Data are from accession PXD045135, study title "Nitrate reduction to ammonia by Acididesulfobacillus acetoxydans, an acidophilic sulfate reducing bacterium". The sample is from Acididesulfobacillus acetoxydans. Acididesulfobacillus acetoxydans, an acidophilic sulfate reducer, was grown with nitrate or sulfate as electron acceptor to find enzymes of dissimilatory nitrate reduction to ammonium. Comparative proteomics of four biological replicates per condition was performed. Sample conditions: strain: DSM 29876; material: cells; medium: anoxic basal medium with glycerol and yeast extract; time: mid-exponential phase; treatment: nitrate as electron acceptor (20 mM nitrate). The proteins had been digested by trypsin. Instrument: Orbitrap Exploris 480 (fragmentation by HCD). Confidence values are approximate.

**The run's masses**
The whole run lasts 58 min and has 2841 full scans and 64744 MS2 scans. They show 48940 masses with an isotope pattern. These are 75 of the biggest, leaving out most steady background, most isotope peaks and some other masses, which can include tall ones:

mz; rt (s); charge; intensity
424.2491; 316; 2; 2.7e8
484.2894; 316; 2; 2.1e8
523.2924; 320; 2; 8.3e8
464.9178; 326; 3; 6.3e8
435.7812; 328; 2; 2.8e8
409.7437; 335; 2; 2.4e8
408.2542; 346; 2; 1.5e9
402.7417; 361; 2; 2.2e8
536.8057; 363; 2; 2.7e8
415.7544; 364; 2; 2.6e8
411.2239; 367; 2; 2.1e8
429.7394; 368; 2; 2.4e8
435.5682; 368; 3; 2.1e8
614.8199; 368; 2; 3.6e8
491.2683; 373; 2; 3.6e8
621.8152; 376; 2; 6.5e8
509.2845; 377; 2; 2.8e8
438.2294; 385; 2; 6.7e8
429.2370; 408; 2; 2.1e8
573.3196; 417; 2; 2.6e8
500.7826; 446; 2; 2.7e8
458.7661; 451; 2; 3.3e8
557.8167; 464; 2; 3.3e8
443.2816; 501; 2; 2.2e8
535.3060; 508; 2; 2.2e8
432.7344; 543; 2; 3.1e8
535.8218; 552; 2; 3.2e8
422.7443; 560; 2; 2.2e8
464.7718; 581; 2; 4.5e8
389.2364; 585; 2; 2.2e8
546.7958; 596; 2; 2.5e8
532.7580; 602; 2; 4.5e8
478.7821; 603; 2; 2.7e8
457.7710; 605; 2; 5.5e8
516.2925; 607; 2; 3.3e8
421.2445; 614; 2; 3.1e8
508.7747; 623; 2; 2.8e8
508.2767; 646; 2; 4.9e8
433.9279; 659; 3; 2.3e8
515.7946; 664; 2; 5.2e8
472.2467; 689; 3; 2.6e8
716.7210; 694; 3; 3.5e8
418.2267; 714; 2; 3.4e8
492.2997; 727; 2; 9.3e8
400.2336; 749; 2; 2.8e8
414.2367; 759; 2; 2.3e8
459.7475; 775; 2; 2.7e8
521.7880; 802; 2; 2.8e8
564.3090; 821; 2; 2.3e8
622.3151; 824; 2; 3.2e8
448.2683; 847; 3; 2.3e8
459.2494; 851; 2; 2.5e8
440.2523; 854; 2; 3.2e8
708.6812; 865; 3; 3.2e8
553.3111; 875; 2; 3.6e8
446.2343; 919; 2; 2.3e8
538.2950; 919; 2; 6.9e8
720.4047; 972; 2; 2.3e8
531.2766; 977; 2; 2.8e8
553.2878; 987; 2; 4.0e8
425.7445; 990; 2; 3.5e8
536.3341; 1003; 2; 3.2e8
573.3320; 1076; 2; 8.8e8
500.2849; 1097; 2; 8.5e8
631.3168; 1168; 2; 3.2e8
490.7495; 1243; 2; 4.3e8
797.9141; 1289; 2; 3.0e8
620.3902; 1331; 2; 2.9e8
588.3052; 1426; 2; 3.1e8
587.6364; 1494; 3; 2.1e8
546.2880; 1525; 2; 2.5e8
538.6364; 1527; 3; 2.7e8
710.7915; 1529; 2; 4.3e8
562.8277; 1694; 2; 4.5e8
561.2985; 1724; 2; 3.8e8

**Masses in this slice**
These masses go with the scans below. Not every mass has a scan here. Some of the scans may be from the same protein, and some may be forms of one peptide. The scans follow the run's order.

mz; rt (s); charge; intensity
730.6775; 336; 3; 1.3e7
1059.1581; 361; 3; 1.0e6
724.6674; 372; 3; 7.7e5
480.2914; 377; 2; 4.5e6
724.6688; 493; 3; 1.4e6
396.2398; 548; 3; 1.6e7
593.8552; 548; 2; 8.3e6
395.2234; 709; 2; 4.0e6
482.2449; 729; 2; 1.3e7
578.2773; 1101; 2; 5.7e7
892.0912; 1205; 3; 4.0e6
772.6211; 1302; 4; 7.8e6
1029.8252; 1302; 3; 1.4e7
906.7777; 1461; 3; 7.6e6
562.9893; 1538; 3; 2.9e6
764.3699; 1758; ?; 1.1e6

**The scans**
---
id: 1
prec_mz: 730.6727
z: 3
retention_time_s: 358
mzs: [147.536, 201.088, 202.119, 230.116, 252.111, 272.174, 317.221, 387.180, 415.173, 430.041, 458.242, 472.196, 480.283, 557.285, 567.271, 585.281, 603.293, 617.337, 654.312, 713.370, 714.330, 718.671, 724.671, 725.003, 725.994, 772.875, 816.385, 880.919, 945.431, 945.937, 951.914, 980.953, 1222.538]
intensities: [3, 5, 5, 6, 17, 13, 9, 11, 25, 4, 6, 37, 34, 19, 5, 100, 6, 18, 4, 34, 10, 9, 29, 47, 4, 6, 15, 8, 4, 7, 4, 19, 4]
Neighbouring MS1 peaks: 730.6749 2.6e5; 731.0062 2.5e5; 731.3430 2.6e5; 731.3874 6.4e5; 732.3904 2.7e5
Identified fragments: 272.174 -> y2 +PR, 458.242 -> y4 +GE, 772.875 -> y14^2+, 816.385 -> y15^2+ +S, 880.919 -> y16^2+ +E, 945.431 -> y17^2+ +E, 980.953 -> y18^2+ +A, 230.116 -> b2 +QT, 202.119 -> a2, 724.671 -> precursor-H2O^3+, 725.003 -> precursor-NH3^3+, 945.937 -> y17^2+ 13C
Ranked matches:
1. QTAEESGESGRVKEEN[Deamidated]GEPR - 0.80
2. other - 0.20
Source protein: Protein GrpE (grpE, A0A8S0VVF0), if the peptide is right

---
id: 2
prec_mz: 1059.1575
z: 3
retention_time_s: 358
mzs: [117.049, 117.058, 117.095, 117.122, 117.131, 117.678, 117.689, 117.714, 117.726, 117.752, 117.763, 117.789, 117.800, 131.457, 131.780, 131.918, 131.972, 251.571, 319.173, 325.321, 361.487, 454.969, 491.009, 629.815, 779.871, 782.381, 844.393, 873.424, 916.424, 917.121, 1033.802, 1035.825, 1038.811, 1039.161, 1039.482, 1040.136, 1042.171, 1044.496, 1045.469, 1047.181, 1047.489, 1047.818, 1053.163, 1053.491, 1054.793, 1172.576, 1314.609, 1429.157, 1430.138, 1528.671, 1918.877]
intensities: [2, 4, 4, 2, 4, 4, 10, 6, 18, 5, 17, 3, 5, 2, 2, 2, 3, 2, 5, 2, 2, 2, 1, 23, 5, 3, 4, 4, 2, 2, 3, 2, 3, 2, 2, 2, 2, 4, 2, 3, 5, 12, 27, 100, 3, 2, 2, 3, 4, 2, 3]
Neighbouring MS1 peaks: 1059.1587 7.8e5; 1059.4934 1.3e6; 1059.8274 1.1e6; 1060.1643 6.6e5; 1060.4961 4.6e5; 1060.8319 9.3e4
Identified fragments: 319.173 -> y3 +GSR, 629.815 -> y12^2+, 779.871 -> y15^2+ +NGE, 844.393 -> y16^2+ +E, 1172.576 -> y22^2+, 1429.157 -> b27^2+, 1053.163 -> precursor-H2O^3+, 1053.491 -> precursor-NH3^3+
Ranked matches:
1. QTAEESGESGRVKEENGEPRQAGAETEGSR - 0.60
2. other - 0.40
Source protein: Protein GrpE (grpE, A0A8S0VVF0), if the peptide is right

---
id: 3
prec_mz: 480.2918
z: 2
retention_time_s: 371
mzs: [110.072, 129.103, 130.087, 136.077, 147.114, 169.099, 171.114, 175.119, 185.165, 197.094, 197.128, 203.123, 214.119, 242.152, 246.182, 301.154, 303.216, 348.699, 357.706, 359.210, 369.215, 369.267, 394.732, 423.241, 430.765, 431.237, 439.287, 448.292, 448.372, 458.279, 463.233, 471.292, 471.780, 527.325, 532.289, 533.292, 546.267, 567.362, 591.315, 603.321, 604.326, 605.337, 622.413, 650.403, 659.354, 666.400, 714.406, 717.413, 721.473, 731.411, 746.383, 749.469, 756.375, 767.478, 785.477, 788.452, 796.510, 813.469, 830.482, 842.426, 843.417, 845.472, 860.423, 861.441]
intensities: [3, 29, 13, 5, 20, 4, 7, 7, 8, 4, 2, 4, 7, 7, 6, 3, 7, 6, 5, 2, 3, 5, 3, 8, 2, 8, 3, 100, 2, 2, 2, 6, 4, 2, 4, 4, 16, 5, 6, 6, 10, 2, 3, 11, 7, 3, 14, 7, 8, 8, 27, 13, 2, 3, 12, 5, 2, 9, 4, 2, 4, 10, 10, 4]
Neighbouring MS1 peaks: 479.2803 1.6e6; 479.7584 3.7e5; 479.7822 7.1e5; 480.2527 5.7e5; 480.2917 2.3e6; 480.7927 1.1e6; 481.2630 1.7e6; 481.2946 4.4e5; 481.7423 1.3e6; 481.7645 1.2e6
Identified fragments: 147.114 -> y1 +K, 246.182 -> y2 +V, 591.315 -> y5 +PTM[Oxidation], 430.765 -> y7^2+ +LR, 369.267 -> b3 +VLR, 567.362 -> b5 +PT, 714.406 -> b6 +M[Oxidation], 357.706 -> b6^2+, 813.469 -> b7 +V, 129.103 -> y1-H2O, 130.087 -> y1-NH3, 527.325 -> y5-CH4SO, 796.510 -> y7-CH4SO, 650.403 -> b6-CH4SO, 348.699 -> b6-H2O^2+, 749.469 -> b7-CH4SO, 185.165 -> a2, 785.477 -> a7, 448.292 -> precursor-CH4SO^2+, 471.292 -> precursor-H2O^2+, 471.780 -> precursor-NH3^2+
Ranked matches:
1. VLRPTM[Oxidation]VK - 0.95
Source protein: Protein GrpE (grpE, A0A8S0VVF0)
Likely co-fragmented peptide: VNSLDQQR/2 at m/z 480.25, with 175.119 -> y1, 214.119 -> b2, 301.154 -> b3, 431.237 -> y3, 546.267 -> y4, 659.354 -> y5, 746.383 -> y6, 860.423 -> y7

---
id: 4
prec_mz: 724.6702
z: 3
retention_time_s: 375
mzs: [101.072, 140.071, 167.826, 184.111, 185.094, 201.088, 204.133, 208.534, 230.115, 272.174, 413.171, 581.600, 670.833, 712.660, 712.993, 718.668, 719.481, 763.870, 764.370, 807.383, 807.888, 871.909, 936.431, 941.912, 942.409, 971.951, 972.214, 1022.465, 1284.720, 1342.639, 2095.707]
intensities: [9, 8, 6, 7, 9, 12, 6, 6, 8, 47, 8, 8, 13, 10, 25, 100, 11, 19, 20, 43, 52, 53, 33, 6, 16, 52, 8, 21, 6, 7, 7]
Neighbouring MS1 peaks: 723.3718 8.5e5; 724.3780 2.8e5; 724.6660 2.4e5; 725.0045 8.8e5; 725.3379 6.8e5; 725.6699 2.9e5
Identified fragments: 272.174 -> y2 +PR, 670.833 -> y12^2+, 763.870 -> y14^2+ +GE, 807.383 -> y15^2+ +S, 871.909 -> y16^2+ +E, 936.431 -> y17^2+ +E, 971.951 -> y18^2+ +A, 1022.465 -> y19^2+ +T, 230.115 -> b2 +QT, 413.171 -> b4-NH3, 1342.639 -> b13-NH3, 941.912 -> b18-H2O^2+, 942.409 -> b18-NH3^2+, 101.072 -> a1, 718.668 -> precursor-H2O^3+, 201.088 -> int AE, 764.370 -> y14^2+ 13C, 807.888 -> y15^2+ 13C
Ranked matches:
1. QTAEESGESGRVKEEN[Ammonia-loss]GEPR - 0.35
2. other - 0.65
Source protein: Protein GrpE (grpE, A0A8S0VVF0), if the peptide is right

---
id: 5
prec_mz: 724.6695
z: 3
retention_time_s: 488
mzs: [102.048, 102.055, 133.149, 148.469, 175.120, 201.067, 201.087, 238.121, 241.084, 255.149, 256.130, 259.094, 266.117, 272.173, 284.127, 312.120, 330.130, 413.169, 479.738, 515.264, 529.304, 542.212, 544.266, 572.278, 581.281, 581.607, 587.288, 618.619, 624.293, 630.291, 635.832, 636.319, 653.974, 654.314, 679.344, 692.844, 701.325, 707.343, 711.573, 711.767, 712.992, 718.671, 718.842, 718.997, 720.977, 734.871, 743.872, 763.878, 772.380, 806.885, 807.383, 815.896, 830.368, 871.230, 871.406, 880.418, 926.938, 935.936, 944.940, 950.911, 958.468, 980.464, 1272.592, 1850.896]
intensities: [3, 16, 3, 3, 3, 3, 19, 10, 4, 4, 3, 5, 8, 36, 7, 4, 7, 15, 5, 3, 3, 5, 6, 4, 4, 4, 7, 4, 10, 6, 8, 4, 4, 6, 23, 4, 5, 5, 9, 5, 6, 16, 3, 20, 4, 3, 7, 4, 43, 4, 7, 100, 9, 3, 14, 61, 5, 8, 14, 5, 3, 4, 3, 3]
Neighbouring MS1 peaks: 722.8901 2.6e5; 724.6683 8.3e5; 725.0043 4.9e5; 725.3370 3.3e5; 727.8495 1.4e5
Identified fragments: 175.120 -> y1 +R, 272.173 -> y2 +P, 572.278 -> y5 +NGE, 701.325 -> y6 +E, 830.368 -> y7 +E, 958.468 -> y8 +K, 479.738 -> y8^2+, 635.832 -> y11^2+ +GRV, 679.344 -> y12^2+ +S, 743.872 -> y13^2+ +E, 772.380 -> y14^2+ +G, 815.896 -> y15^2+ +S, 880.418 -> y16^2+ +E, 944.940 -> y17^2+ +E, 630.291 -> y17^3+, 980.464 -> y18^2+ +A, 653.974 -> y18^3+, 284.127 -> b3 +[Gln->pyro-Glu]-QTA, 413.169 -> b4 +E, 542.212 -> b5 +E, 950.911 -> b18^2+, 255.149 -> y2-NH3, 734.871 -> y13-H2O^2+, 806.885 -> y15-H2O^2+, 807.383 -> y15-NH3^2+, 871.406 -> y16-H2O^2+, 935.936 -> y17-H2O^2+, 266.117 -> b3-H2O, 256.130 -> a3, 718.671 -> precursor-H2O^3+, 718.997 -> precursor-NH3^3+, 201.087 -> int AE, 241.084 -> int EE-H2O, 259.094 -> int EE, 312.120 -> int AEE-H2O, 330.130 -> int AEE, 102.055 -> imm E, 654.314 -> y18^3+ 13C
Ranked matches:
1. [Gln->pyro-Glu]-QTAEESGESGRVKEENGEPR - 0.99
Source protein: Protein GrpE (grpE, A0A8S0VVF0)

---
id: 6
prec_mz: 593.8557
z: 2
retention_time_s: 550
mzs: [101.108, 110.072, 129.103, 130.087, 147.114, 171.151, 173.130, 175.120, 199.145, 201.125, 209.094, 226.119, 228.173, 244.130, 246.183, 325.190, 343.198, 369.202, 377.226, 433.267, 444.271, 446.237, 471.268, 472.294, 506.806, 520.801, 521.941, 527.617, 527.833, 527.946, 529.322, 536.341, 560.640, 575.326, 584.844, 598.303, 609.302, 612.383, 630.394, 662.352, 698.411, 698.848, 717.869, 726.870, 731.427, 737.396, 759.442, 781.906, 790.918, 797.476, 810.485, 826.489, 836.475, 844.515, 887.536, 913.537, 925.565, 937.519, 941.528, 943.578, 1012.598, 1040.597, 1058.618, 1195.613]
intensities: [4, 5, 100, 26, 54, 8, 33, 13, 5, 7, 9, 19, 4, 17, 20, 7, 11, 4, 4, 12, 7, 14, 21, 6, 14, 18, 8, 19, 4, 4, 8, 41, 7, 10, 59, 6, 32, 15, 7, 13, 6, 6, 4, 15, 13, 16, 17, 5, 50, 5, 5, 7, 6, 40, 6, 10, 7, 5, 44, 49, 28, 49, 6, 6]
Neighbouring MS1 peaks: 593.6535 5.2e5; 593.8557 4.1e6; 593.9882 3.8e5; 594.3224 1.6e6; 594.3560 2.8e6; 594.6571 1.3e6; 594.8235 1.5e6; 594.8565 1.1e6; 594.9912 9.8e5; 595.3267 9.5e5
Relative to scan 3, this peptide measures about 227.13 Da heavier. Shared peaks include that scan's y1 and y2. Shifted by that mass, divided by the ion's charge: scan 3's b6 to 941.528 (b8 here), b6^2+ to 471.268 (b8^2+ here), b7 to 1040.597 (b9 here).
Identified fragments: 147.114 -> y1 +K, 246.183 -> y2 +V, 377.226 -> y3 +M, 575.326 -> y5 +PT, 731.427 -> y6 +R, 844.515 -> y7 +L, 943.578 -> y8 +V, 472.294 -> y8^2+, 536.341 -> y9^2+ +K, 244.130 -> b2 +DK, 343.198 -> b3 +V, 612.383 -> b5 +LR, 810.485 -> b7 +PT, 941.528 -> b8 +M, 471.268 -> b8^2+, 1040.597 -> b9 +V, 520.801 -> b9^2+, 129.103 -> y1-H2O, 130.087 -> y1-NH3, 228.173 -> y2-H2O, 826.489 -> y7-H2O, 925.565 -> y8-H2O, 527.833 -> y9-NH3^2+, 226.119 -> b2-H2O, 325.190 -> b3-H2O, 913.537 -> a8, 1012.598 -> a9, 584.844 -> precursor-H2O^2+, 101.108 -> imm K
Ranked matches:
1. DKVLRPTMVK - 0.99
Source protein: Protein GrpE (grpE, A0A8S0VVF0)
Likely co-fragmented peptide: TVKEKEETVKYAAER/3 at m/z 594.32, with 175.120 -> y1, 201.125 -> b2, 446.237 -> y4, 609.302 -> y5, 737.396 -> y6, 937.519 -> y8

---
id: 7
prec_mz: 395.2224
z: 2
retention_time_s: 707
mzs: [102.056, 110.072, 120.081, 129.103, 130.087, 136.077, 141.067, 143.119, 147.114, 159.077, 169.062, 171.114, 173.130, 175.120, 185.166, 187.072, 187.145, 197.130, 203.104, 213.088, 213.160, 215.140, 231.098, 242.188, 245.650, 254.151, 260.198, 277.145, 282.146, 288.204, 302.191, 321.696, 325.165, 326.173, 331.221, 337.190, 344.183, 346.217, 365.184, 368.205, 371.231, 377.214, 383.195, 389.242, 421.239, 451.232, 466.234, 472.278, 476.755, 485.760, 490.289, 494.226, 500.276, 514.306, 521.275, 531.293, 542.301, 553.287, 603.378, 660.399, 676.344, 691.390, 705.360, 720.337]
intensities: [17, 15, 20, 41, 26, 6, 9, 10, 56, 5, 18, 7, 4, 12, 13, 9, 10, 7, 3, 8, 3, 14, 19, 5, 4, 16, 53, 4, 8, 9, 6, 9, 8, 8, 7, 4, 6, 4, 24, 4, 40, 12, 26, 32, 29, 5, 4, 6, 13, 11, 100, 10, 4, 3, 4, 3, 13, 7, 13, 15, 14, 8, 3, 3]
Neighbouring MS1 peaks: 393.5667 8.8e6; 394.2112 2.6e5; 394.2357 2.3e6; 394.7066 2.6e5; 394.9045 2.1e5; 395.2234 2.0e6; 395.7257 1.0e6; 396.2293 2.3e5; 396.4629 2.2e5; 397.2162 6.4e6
Identified fragments: 147.114 -> y1 +K, 260.198 -> y2 +I, 389.242 -> y3 +E, 490.289 -> y4 +T, 245.650 -> y4^2+, 603.378 -> y5 +L, 302.191 -> y5^2+, 660.399 -> y6 +G, 187.072 -> b2 +EG, 129.103 -> y1-H2O, 130.087 -> y1-NH3, 242.188 -> y2-H2O, 371.231 -> y3-H2O, 472.278 -> y4-H2O, 321.696 -> y6-H2O^2+, 169.062 -> b2-H2O, 282.146 -> b3-H2O, 383.195 -> b4-H2O, 102.056 -> a1, 159.077 -> a2, 143.119 -> int GL-CO, 171.114 -> int GL, 187.145 -> int LT-CO, 197.130 -> int LT-H2O, 203.104 -> int TE-CO, 213.088 -> int TE-H2O, 215.140 -> int LT, 231.098 -> int TE, 326.173 -> int LTE-H2O, 344.183 -> int LTE
Ranked matches:
1. EGLTEIK - 0.99
Source protein: Protein GrpE (grpE, A0A8S0VVF0)

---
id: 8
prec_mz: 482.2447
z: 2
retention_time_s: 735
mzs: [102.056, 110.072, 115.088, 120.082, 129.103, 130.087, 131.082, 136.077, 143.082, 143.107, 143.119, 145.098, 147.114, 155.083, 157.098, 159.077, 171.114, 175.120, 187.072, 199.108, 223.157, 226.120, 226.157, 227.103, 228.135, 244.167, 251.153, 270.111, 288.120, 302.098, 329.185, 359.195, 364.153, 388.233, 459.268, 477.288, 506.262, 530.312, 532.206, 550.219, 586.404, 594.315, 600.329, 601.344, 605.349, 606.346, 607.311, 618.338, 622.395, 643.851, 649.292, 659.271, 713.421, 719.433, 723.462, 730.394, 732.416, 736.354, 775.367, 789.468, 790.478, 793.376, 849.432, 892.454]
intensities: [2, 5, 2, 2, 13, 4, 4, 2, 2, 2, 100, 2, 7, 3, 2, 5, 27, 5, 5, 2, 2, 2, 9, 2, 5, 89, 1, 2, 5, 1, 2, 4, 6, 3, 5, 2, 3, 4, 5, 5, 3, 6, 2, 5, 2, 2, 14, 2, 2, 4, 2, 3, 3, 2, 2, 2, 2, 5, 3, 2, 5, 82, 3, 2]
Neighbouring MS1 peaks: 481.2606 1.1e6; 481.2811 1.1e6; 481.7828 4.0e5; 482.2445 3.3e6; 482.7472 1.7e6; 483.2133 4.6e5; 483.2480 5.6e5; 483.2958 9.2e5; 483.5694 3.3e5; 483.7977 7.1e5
Identified fragments: 147.114 -> y1 +K, 244.167 -> y2 +P, 359.195 -> y3 +D, 506.262 -> y4 +F, 607.311 -> y5 +T, 736.354 -> y6 +E, 793.376 -> y7 +G, 171.114 -> b2 +AV, 228.135 -> b3 +G, 129.103 -> y1-H2O, 130.087 -> y1-NH3, 226.157 -> y2-H2O, 775.367 -> y7-H2O, 143.119 -> a2, 157.098 -> int VG, 159.077 -> int GE-CO, 187.072 -> int GE, 270.111 -> int GET-H2O, 288.120 -> int GET, 364.153 -> int TFD, 102.056 -> imm E, 120.082 -> imm F
Ranked matches:
1. AVGETFDPK - 0.99
Source protein: Protein GrpE (grpE, A0A8S0VVF0)

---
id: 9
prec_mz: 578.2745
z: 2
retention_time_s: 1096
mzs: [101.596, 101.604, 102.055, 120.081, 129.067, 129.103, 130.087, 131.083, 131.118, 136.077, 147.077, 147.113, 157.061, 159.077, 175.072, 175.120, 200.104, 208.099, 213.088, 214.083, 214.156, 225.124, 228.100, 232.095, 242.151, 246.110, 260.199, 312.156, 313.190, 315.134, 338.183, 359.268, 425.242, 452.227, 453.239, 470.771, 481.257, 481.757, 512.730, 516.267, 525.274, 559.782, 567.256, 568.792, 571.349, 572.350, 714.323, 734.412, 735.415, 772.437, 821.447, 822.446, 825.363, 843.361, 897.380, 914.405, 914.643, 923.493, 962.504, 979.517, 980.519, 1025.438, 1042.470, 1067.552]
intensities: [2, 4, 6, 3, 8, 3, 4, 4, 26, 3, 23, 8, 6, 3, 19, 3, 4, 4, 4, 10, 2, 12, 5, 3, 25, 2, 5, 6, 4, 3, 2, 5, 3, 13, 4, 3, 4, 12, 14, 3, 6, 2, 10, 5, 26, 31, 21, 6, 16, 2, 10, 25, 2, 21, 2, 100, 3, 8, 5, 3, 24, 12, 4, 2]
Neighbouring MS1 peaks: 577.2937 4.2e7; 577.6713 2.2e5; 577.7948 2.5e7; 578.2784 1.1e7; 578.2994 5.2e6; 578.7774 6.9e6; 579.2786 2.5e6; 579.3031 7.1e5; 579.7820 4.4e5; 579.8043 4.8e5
Identified fragments: 175.120 -> y1 +R, 338.183 -> y2 +Y, 452.227 -> y3 +N, 567.256 -> y4 +D, 714.323 -> y5 +F, 843.361 -> y6 +E, 914.405 -> y7 +A, 1042.470 -> y8 +Q, 242.151 -> b2 +LQ, 313.190 -> b3 +A, 825.363 -> y6-H2O, 897.380 -> y7-NH3, 1025.438 -> y8-NH3, 512.730 -> y8-H2O^2+, 225.124 -> b2-NH3, 214.156 -> a2, 200.104 -> int QA, 102.055 -> imm E, 120.081 -> imm F, 136.077 -> imm Y
Ranked matches:
1. LQAEFDNYR - 0.90
Source protein: Protein GrpE (grpE, A0A8S0VVF0)
Likely co-fragmented peptide: SSGTSYPDVLK/2 at m/z 577.29, with 147.113 -> y1, 175.072 -> b2, 232.095 -> b3, 260.199 -> y2, 359.268 -> y3, 571.349 -> y5, 734.412 -> y6, 821.447 -> y7, 979.517 -> y9

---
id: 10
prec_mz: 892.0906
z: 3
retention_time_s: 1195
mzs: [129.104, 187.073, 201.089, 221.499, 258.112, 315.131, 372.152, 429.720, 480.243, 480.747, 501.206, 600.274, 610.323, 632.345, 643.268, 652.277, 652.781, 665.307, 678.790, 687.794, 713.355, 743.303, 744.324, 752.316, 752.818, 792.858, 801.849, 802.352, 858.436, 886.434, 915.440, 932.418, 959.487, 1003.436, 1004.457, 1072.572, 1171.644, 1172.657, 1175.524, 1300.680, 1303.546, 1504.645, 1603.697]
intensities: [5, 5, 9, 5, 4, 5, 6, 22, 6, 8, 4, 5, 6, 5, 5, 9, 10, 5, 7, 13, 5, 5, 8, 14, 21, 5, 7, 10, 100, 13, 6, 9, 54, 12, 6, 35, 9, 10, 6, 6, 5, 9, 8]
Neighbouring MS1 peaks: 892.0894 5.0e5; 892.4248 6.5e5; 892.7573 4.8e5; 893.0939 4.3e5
Identified fragments: 632.345 -> y5, 858.436 -> y7 +PE, 429.720 -> y7^2+, 959.487 -> y8 +T, 480.243 -> y8^2+, 1072.572 -> y9 +L, 1171.644 -> y10 +V, 1300.680 -> y11 +E, 1003.436 -> b11, 1303.546 -> b15, 652.277 -> b15^2+, 687.794 -> b16^2+ +A, 752.316 -> b17^2+ +E, 801.849 -> b18^2+ +V, 600.274 -> b6-H2O, 643.268 -> b15-H2O^2+, 678.790 -> b16-H2O^2+, 743.303 -> b17-H2O^2+, 187.073 -> int AD, 201.089 -> int EA, 258.112 -> int EQ, 315.131 -> int GGEA, 652.781 -> b15^2+ 13C, 752.818 -> b17^2+ 13C, 802.352 -> b18^2+ 13C, 1172.657 -> y10 13C
Ranked matches:
1. SKESADGGEAAGGGEAEVLTPEEQLSR - 0.90
Source protein: Protein GrpE (grpE, A0A8S0VVF0)

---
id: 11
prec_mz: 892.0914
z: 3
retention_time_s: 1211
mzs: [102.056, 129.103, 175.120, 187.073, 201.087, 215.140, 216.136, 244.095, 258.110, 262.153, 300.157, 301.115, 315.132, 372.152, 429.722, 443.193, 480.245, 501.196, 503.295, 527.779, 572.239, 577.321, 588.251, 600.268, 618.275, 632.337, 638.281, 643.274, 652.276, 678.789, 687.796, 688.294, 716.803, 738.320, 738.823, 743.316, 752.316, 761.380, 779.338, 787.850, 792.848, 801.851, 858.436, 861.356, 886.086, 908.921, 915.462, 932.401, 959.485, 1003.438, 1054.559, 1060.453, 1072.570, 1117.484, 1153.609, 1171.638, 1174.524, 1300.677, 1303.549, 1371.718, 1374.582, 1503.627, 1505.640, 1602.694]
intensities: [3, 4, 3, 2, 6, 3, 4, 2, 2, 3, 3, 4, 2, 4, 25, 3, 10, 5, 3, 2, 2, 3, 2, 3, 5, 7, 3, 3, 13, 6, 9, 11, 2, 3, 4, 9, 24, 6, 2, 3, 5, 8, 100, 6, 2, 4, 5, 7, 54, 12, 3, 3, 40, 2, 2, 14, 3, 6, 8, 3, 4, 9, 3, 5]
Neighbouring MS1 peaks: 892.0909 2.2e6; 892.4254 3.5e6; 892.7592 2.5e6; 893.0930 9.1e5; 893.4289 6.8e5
The same precursor as scan 10 and at about the same time. Shared peaks include scan 10's y5, y7, y7^2+, y8, y8^2+, y9, y10 and y11.
Identified fragments: 175.120 -> y1 +R, 262.153 -> y2 +S, 503.295 -> y4 +QL, 632.337 -> y5 +E, 761.380 -> y6 +E, 858.436 -> y7 +P, 429.722 -> y7^2+, 959.485 -> y8 +T, 480.245 -> y8^2+, 1072.570 -> y9 +L, 1171.638 -> y10 +V, 1300.677 -> y11 +E, 1371.718 -> y12 +A, 216.136 -> b2 +SK, 618.275 -> b6, 861.356 -> b9 +GGE, 932.401 -> b10 +A, 1003.438 -> b11 +A, 1060.453 -> b12 +G, 1117.484 -> b13 +G, 1303.549 -> b15 +GE, 652.276 -> b15^2+, 1374.582 -> b16 +A, 687.796 -> b16^2+, 1503.627 -> b17 +E, 752.316 -> b17^2+, 1602.694 -> b18 +V, 801.851 -> b18^2+, 908.921 -> b20^2+ +LT, 1054.559 -> y9-H2O, 527.779 -> y9-H2O^2+, 577.321 -> y10-H2O^2+, 600.268 -> b6-H2O, 643.274 -> b15-H2O^2+, 678.789 -> b16-H2O^2+, 743.316 -> b17-H2O^2+, 792.848 -> b18-H2O^2+, 886.086 -> precursor-H2O^3+, 187.073 -> int AD, 201.087 -> int EA, 215.140 -> int LT, 244.095 -> int ADG, 258.110 -> int EQ, 300.157 -> int AEV, 301.115 -> int ADGG, 315.132 -> int GGEA, 102.056 -> imm E, 688.294 -> b16^2+ 13C
Ranked matches:
1. SKESADGGEAAGGGEAEVLTPEEQLSR - 0.99
Source protein: Protein GrpE (grpE, A0A8S0VVF0)

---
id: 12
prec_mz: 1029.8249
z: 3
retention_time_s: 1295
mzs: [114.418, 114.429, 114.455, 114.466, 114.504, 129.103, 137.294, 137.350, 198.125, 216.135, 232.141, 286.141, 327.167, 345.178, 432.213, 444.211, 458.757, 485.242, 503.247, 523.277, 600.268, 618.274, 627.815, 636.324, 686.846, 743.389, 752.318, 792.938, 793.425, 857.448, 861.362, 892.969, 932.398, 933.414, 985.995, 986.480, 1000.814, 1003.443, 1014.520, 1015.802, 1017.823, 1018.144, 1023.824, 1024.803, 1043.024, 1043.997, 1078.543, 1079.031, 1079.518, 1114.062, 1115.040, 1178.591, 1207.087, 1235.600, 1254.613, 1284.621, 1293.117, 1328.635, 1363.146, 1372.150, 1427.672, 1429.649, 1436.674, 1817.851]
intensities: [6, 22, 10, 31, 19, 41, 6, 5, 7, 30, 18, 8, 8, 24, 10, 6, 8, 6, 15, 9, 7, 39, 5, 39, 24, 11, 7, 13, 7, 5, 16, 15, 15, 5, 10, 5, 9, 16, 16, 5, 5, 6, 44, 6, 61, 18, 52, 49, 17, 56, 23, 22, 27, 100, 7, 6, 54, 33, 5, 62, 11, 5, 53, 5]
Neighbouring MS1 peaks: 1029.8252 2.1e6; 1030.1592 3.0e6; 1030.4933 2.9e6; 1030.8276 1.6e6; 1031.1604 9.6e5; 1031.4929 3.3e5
Compared with scan 11, the neutral mass is about 413.20 Da heavier. Recurring here: that scan's b2, b6, b9, b10, b11 and b17^2+. Moved by the same mass, divided by the ion's charge: that scan's y7^2+ to 636.324 (y11^2+ here), y8^2+ to 686.846 (y12^2+ here).
Identified fragments: 232.141 -> y2 +GR, 458.757 -> y8^2+, 523.277 -> y9^2+ +E, 636.324 -> y11^2+ +PE, 686.846 -> y12^2+ +T, 743.389 -> y13^2+ +L, 792.938 -> y14^2+ +V, 857.448 -> y15^2+ +E, 892.969 -> y16^2+ +A, 985.995 -> y18^2+ +GE, 1014.520 -> y19^2+ +G, 1043.024 -> y20^2+ +G, 1078.543 -> y21^2+ +A, 1114.062 -> y22^2+ +A, 1178.591 -> y23^2+ +E, 1207.087 -> y24^2+ +G, 1235.600 -> y25^2+ +G, 1293.117 -> y26^2+ +D, 1372.150 -> y28^2+ +SA, 1436.674 -> y29^2+ +E, 1000.814 -> y30^3+ +K, 216.135 -> b2 +SK, 345.178 -> b3 +E, 432.213 -> b4 +S, 503.247 -> b5 +A, 618.274 -> b6 +D, 861.362 -> b9 +GGE, 932.398 -> b10 +A, 1003.443 -> b11 +A, 752.318 -> b17^2+, 1328.635 -> b27^2+, 1254.613 -> y11-NH3, 627.815 -> y11-NH3^2+, 1284.621 -> y26-NH3^2+, 1363.146 -> y28-H2O^2+, 1427.672 -> y29-H2O^2+, 198.125 -> b2-H2O, 327.167 -> b3-H2O, 485.242 -> b5-H2O, 600.268 -> b6-H2O, 1023.824 -> precursor-H2O^3+
Ranked matches:
1. SKESADGGEAAGGGEAEVLTPEEQLSRAEGR - 0.99
Source protein: Protein GrpE (grpE, A0A8S0VVF0)

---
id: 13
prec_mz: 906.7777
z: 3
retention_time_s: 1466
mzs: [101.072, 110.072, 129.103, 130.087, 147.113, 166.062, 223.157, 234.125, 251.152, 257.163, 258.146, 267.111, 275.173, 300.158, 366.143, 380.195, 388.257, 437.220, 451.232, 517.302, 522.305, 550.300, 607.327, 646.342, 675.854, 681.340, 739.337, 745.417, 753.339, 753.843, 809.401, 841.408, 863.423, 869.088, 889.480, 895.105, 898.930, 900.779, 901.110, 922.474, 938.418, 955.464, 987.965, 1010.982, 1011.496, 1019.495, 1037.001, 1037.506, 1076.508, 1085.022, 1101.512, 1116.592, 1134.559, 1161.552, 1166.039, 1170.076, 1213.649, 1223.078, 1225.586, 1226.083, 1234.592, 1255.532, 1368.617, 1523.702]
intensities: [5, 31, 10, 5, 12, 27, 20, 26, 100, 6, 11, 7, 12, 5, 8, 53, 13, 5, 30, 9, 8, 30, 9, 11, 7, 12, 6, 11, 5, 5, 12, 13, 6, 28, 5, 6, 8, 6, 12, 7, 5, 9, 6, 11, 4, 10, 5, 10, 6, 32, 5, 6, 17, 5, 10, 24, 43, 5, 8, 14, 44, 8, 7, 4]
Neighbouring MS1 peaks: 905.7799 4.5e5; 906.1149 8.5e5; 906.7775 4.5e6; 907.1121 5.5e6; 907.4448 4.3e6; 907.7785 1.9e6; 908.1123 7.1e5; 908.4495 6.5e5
Identified fragments: 147.113 -> y1 +K, 275.173 -> y2 +Q, 388.257 -> y3 +L, 517.302 -> y4 +E, 646.342 -> y5 +E, 745.417 -> y6 +V, 1116.592 -> y10, 1213.649 -> y11 +P, 607.327 -> y11^2+, 675.854 -> y12^2+ +H, 841.408 -> y15^2+ +SED, 898.930 -> y16^2+ +D, 955.464 -> y17^2+ +I, 1019.495 -> y18^2+ +Q, 1085.022 -> y19^2+ +M, 1134.559 -> y20^2+ +V, 1170.076 -> y21^2+ +A, 1234.592 -> y22^2+ +E, 869.088 -> y23^3+ +H, 251.152 -> b2 +LH, 380.195 -> b3 +E, 451.232 -> b4 +A, 550.300 -> b5 +V, 681.340 -> b6 +M, 809.401 -> b7 +Q, 922.474 -> b8 +I, 1037.506 -> b9 +D, 1368.617 -> b12 +SED, 753.339 -> b13^2+ +H, 1037.001 -> b19^2+, 1101.512 -> b20^2+ +E, 1166.039 -> b21^2+ +E, 129.103 -> y1-H2O, 130.087 -> y1-NH3, 257.163 -> y2-H2O, 258.146 -> y2-NH3, 1010.982 -> y18-NH3^2+, 1076.508 -> y19-NH3^2+, 1161.552 -> y21-NH3^2+, 1225.586 -> y22-H2O^2+, 1226.083 -> y22-NH3^2+, 223.157 -> a2, 522.305 -> a5, 900.779 -> precursor-H2O^3+, 901.110 -> precursor-NH3^3+, 267.111 -> int HE, 300.158 -> int EAV, 437.220 -> int HEAV, 101.072 -> imm Q, 110.072 -> imm H, 753.843 -> b13^2+ 13C
Ranked matches:
1. LHEAVMQIDSEDHPGNTVVEELQK - 0.99
Source protein: Protein GrpE (grpE, A0A8S0VVF0)

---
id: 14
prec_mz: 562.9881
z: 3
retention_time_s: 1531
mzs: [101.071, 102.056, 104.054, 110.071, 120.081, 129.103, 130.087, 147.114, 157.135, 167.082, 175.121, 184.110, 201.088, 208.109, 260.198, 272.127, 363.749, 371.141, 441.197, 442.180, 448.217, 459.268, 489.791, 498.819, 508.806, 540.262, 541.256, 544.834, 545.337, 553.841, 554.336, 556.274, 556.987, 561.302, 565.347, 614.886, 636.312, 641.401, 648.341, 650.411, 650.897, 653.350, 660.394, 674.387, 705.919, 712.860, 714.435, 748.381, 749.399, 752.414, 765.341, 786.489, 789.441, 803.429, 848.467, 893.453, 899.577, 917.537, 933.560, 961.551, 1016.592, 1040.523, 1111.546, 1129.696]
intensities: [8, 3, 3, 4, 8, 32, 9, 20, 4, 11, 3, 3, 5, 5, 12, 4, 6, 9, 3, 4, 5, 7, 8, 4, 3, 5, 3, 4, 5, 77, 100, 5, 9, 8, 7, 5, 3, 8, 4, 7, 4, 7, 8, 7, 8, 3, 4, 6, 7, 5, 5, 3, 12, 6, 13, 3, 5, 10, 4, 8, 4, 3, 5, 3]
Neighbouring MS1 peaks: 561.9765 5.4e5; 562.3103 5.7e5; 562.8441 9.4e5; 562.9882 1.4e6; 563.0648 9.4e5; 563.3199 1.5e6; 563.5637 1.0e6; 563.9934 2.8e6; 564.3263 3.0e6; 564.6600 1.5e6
Relative to scan 7, this peptide measures about 897.51 Da heavier. Recurring here: scan 7's y1, y2 and y6.
Identified fragments: 147.114 -> y1 +K, 260.198 -> y2 +I, 660.394 -> y6, 789.441 -> y7 +E, 917.537 -> y8 +K, 459.268 -> y8^2+, 1016.592 -> y9 +V, 508.806 -> y9^2+, 1129.696 -> y10 +L, 565.347 -> y10^2+, 614.886 -> y11^2+ +V, 650.411 -> y12^2+ +A, 714.435 -> y13^2+ +Q, 129.103 -> y1-H2O, 130.087 -> y1-NH3, 641.401 -> y12-H2O^2+, 705.919 -> y13-NH3^2+, 371.141 -> b3-NH3, 441.197 -> b4-H2O, 442.180 -> b4-NH3, 540.262 -> b5-H2O, 541.256 -> b5-NH3, 653.350 -> b6-H2O, 752.414 -> b7-H2O, 101.071 -> a1, 556.987 -> precursor-H2O^3+, 102.056 -> imm E, 104.054 -> imm M
Ranked matches:
1. QMQAVLVKEGLTEIK - 0.99
Source protein: Protein GrpE (grpE, A0A8S0VVF0)
Likely co-fragmented peptide: SSFELLSEGR/2 at m/z 562.79, with 175.121 -> y1, 448.217 -> y4, 561.302 -> y5, 674.387 -> y6, 803.429 -> y7

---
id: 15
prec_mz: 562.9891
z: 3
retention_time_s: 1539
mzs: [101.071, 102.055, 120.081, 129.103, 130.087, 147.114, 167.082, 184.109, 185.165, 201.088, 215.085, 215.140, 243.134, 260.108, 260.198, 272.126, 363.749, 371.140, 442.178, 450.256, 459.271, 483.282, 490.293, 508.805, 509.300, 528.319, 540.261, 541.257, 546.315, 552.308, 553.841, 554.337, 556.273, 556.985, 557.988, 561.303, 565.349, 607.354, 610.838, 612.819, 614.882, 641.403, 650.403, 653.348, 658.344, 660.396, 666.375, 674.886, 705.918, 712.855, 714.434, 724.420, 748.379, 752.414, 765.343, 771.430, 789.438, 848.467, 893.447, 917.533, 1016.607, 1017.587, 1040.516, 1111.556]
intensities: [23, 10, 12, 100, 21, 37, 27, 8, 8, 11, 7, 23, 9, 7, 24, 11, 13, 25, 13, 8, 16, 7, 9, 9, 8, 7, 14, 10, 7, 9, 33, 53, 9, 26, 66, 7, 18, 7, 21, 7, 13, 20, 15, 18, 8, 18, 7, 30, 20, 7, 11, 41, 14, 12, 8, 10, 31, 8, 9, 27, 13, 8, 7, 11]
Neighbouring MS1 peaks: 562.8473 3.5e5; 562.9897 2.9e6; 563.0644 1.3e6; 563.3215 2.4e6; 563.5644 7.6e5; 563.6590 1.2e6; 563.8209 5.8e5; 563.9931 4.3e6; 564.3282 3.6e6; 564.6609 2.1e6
Same precursor as scan 14 and at about the same time. Recurring here: that scan's y8, y8^2+, y9, y9^2+, y10^2+, y11^2+, y12^2+ and y13^2+.
Identified fragments: 147.114 -> y1 +K, 260.198 -> y2 +I, 490.293 -> y4 +TE, 660.396 -> y6 +GL, 789.438 -> y7 +E, 917.533 -> y8 +K, 459.271 -> y8^2+, 1016.607 -> y9 +V, 508.805 -> y9^2+, 565.349 -> y10^2+ +L, 614.882 -> y11^2+ +V, 650.403 -> y12^2+ +A, 714.434 -> y13^2+ +Q, 260.108 -> b2 +QM, 129.103 -> y1-H2O, 130.087 -> y1-NH3, 771.430 -> y7-H2O, 705.918 -> y13-NH3^2+, 371.140 -> b3-NH3, 442.178 -> b4-NH3, 540.261 -> b5-H2O, 653.348 -> b6-H2O, 752.414 -> b7-H2O, 101.071 -> a1, 556.985 -> precursor-H2O^3+, 215.140 -> int LT, 243.134 -> int EI, 102.055 -> imm E
Ranked matches:
1. QMQAVLVKEGLTEIK - 0.99
Source protein: Protein GrpE (grpE, A0A8S0VVF0)
Likely co-fragmented peptide: IKKEAAIAEAIAFKETEMQK/4 at m/z 563.06, with 641.403 -> b6, 765.343 -> y6, 893.447 -> y7, 1040.516 -> y8, 1111.556 -> y9

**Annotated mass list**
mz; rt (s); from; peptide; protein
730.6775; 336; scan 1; QTAEESGESGRVKEEN[Deamidated]GEPR (uncertain); grpE, if the peptide is right
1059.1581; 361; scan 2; QTAEESGESGRVKEENGEPRQAGAETEGSR (uncertain); grpE, if the peptide is right
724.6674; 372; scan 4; QTAEESGESGRVKEEN[Ammonia-loss]GEPR (only a guess); grpE, if the peptide is right
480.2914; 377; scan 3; VLRPTM[Oxidation]VK; grpE
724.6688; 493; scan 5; [Gln->pyro-Glu]-QTAEESGESGRVKEENGEPR; grpE
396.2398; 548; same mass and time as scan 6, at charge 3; DKVLRPTMVK; grpE
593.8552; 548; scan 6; DKVLRPTMVK; grpE
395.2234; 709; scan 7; EGLTEIK; grpE
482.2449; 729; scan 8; AVGETFDPK; grpE
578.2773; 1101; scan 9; LQAEFDNYR; grpE
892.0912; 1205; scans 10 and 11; SKESADGGEAAGGGEAEVLTPEEQLSR; grpE
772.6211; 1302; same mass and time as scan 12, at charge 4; SKESADGGEAAGGGEAEVLTPEEQLSRAEGR; grpE
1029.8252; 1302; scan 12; SKESADGGEAAGGGEAEVLTPEEQLSRAEGR; grpE
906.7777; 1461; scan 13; LHEAVMQIDSEDHPGNTVVEELQK; grpE
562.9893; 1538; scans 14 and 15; QMQAVLVKEGLTEIK; grpE
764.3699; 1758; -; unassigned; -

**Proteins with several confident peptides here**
- Scans 3, 5, 6, 7, 8, 9, 10, 11, 12, 13, 14 and 15: 10 peptides of Protein GrpE (grpE, A0A8S0VVF0). These scans cover residues 61-80, 91-121, 132-140, 195-242 and 248-257 of its 260 residues. Scans 1, 2 and 4 may belong here too.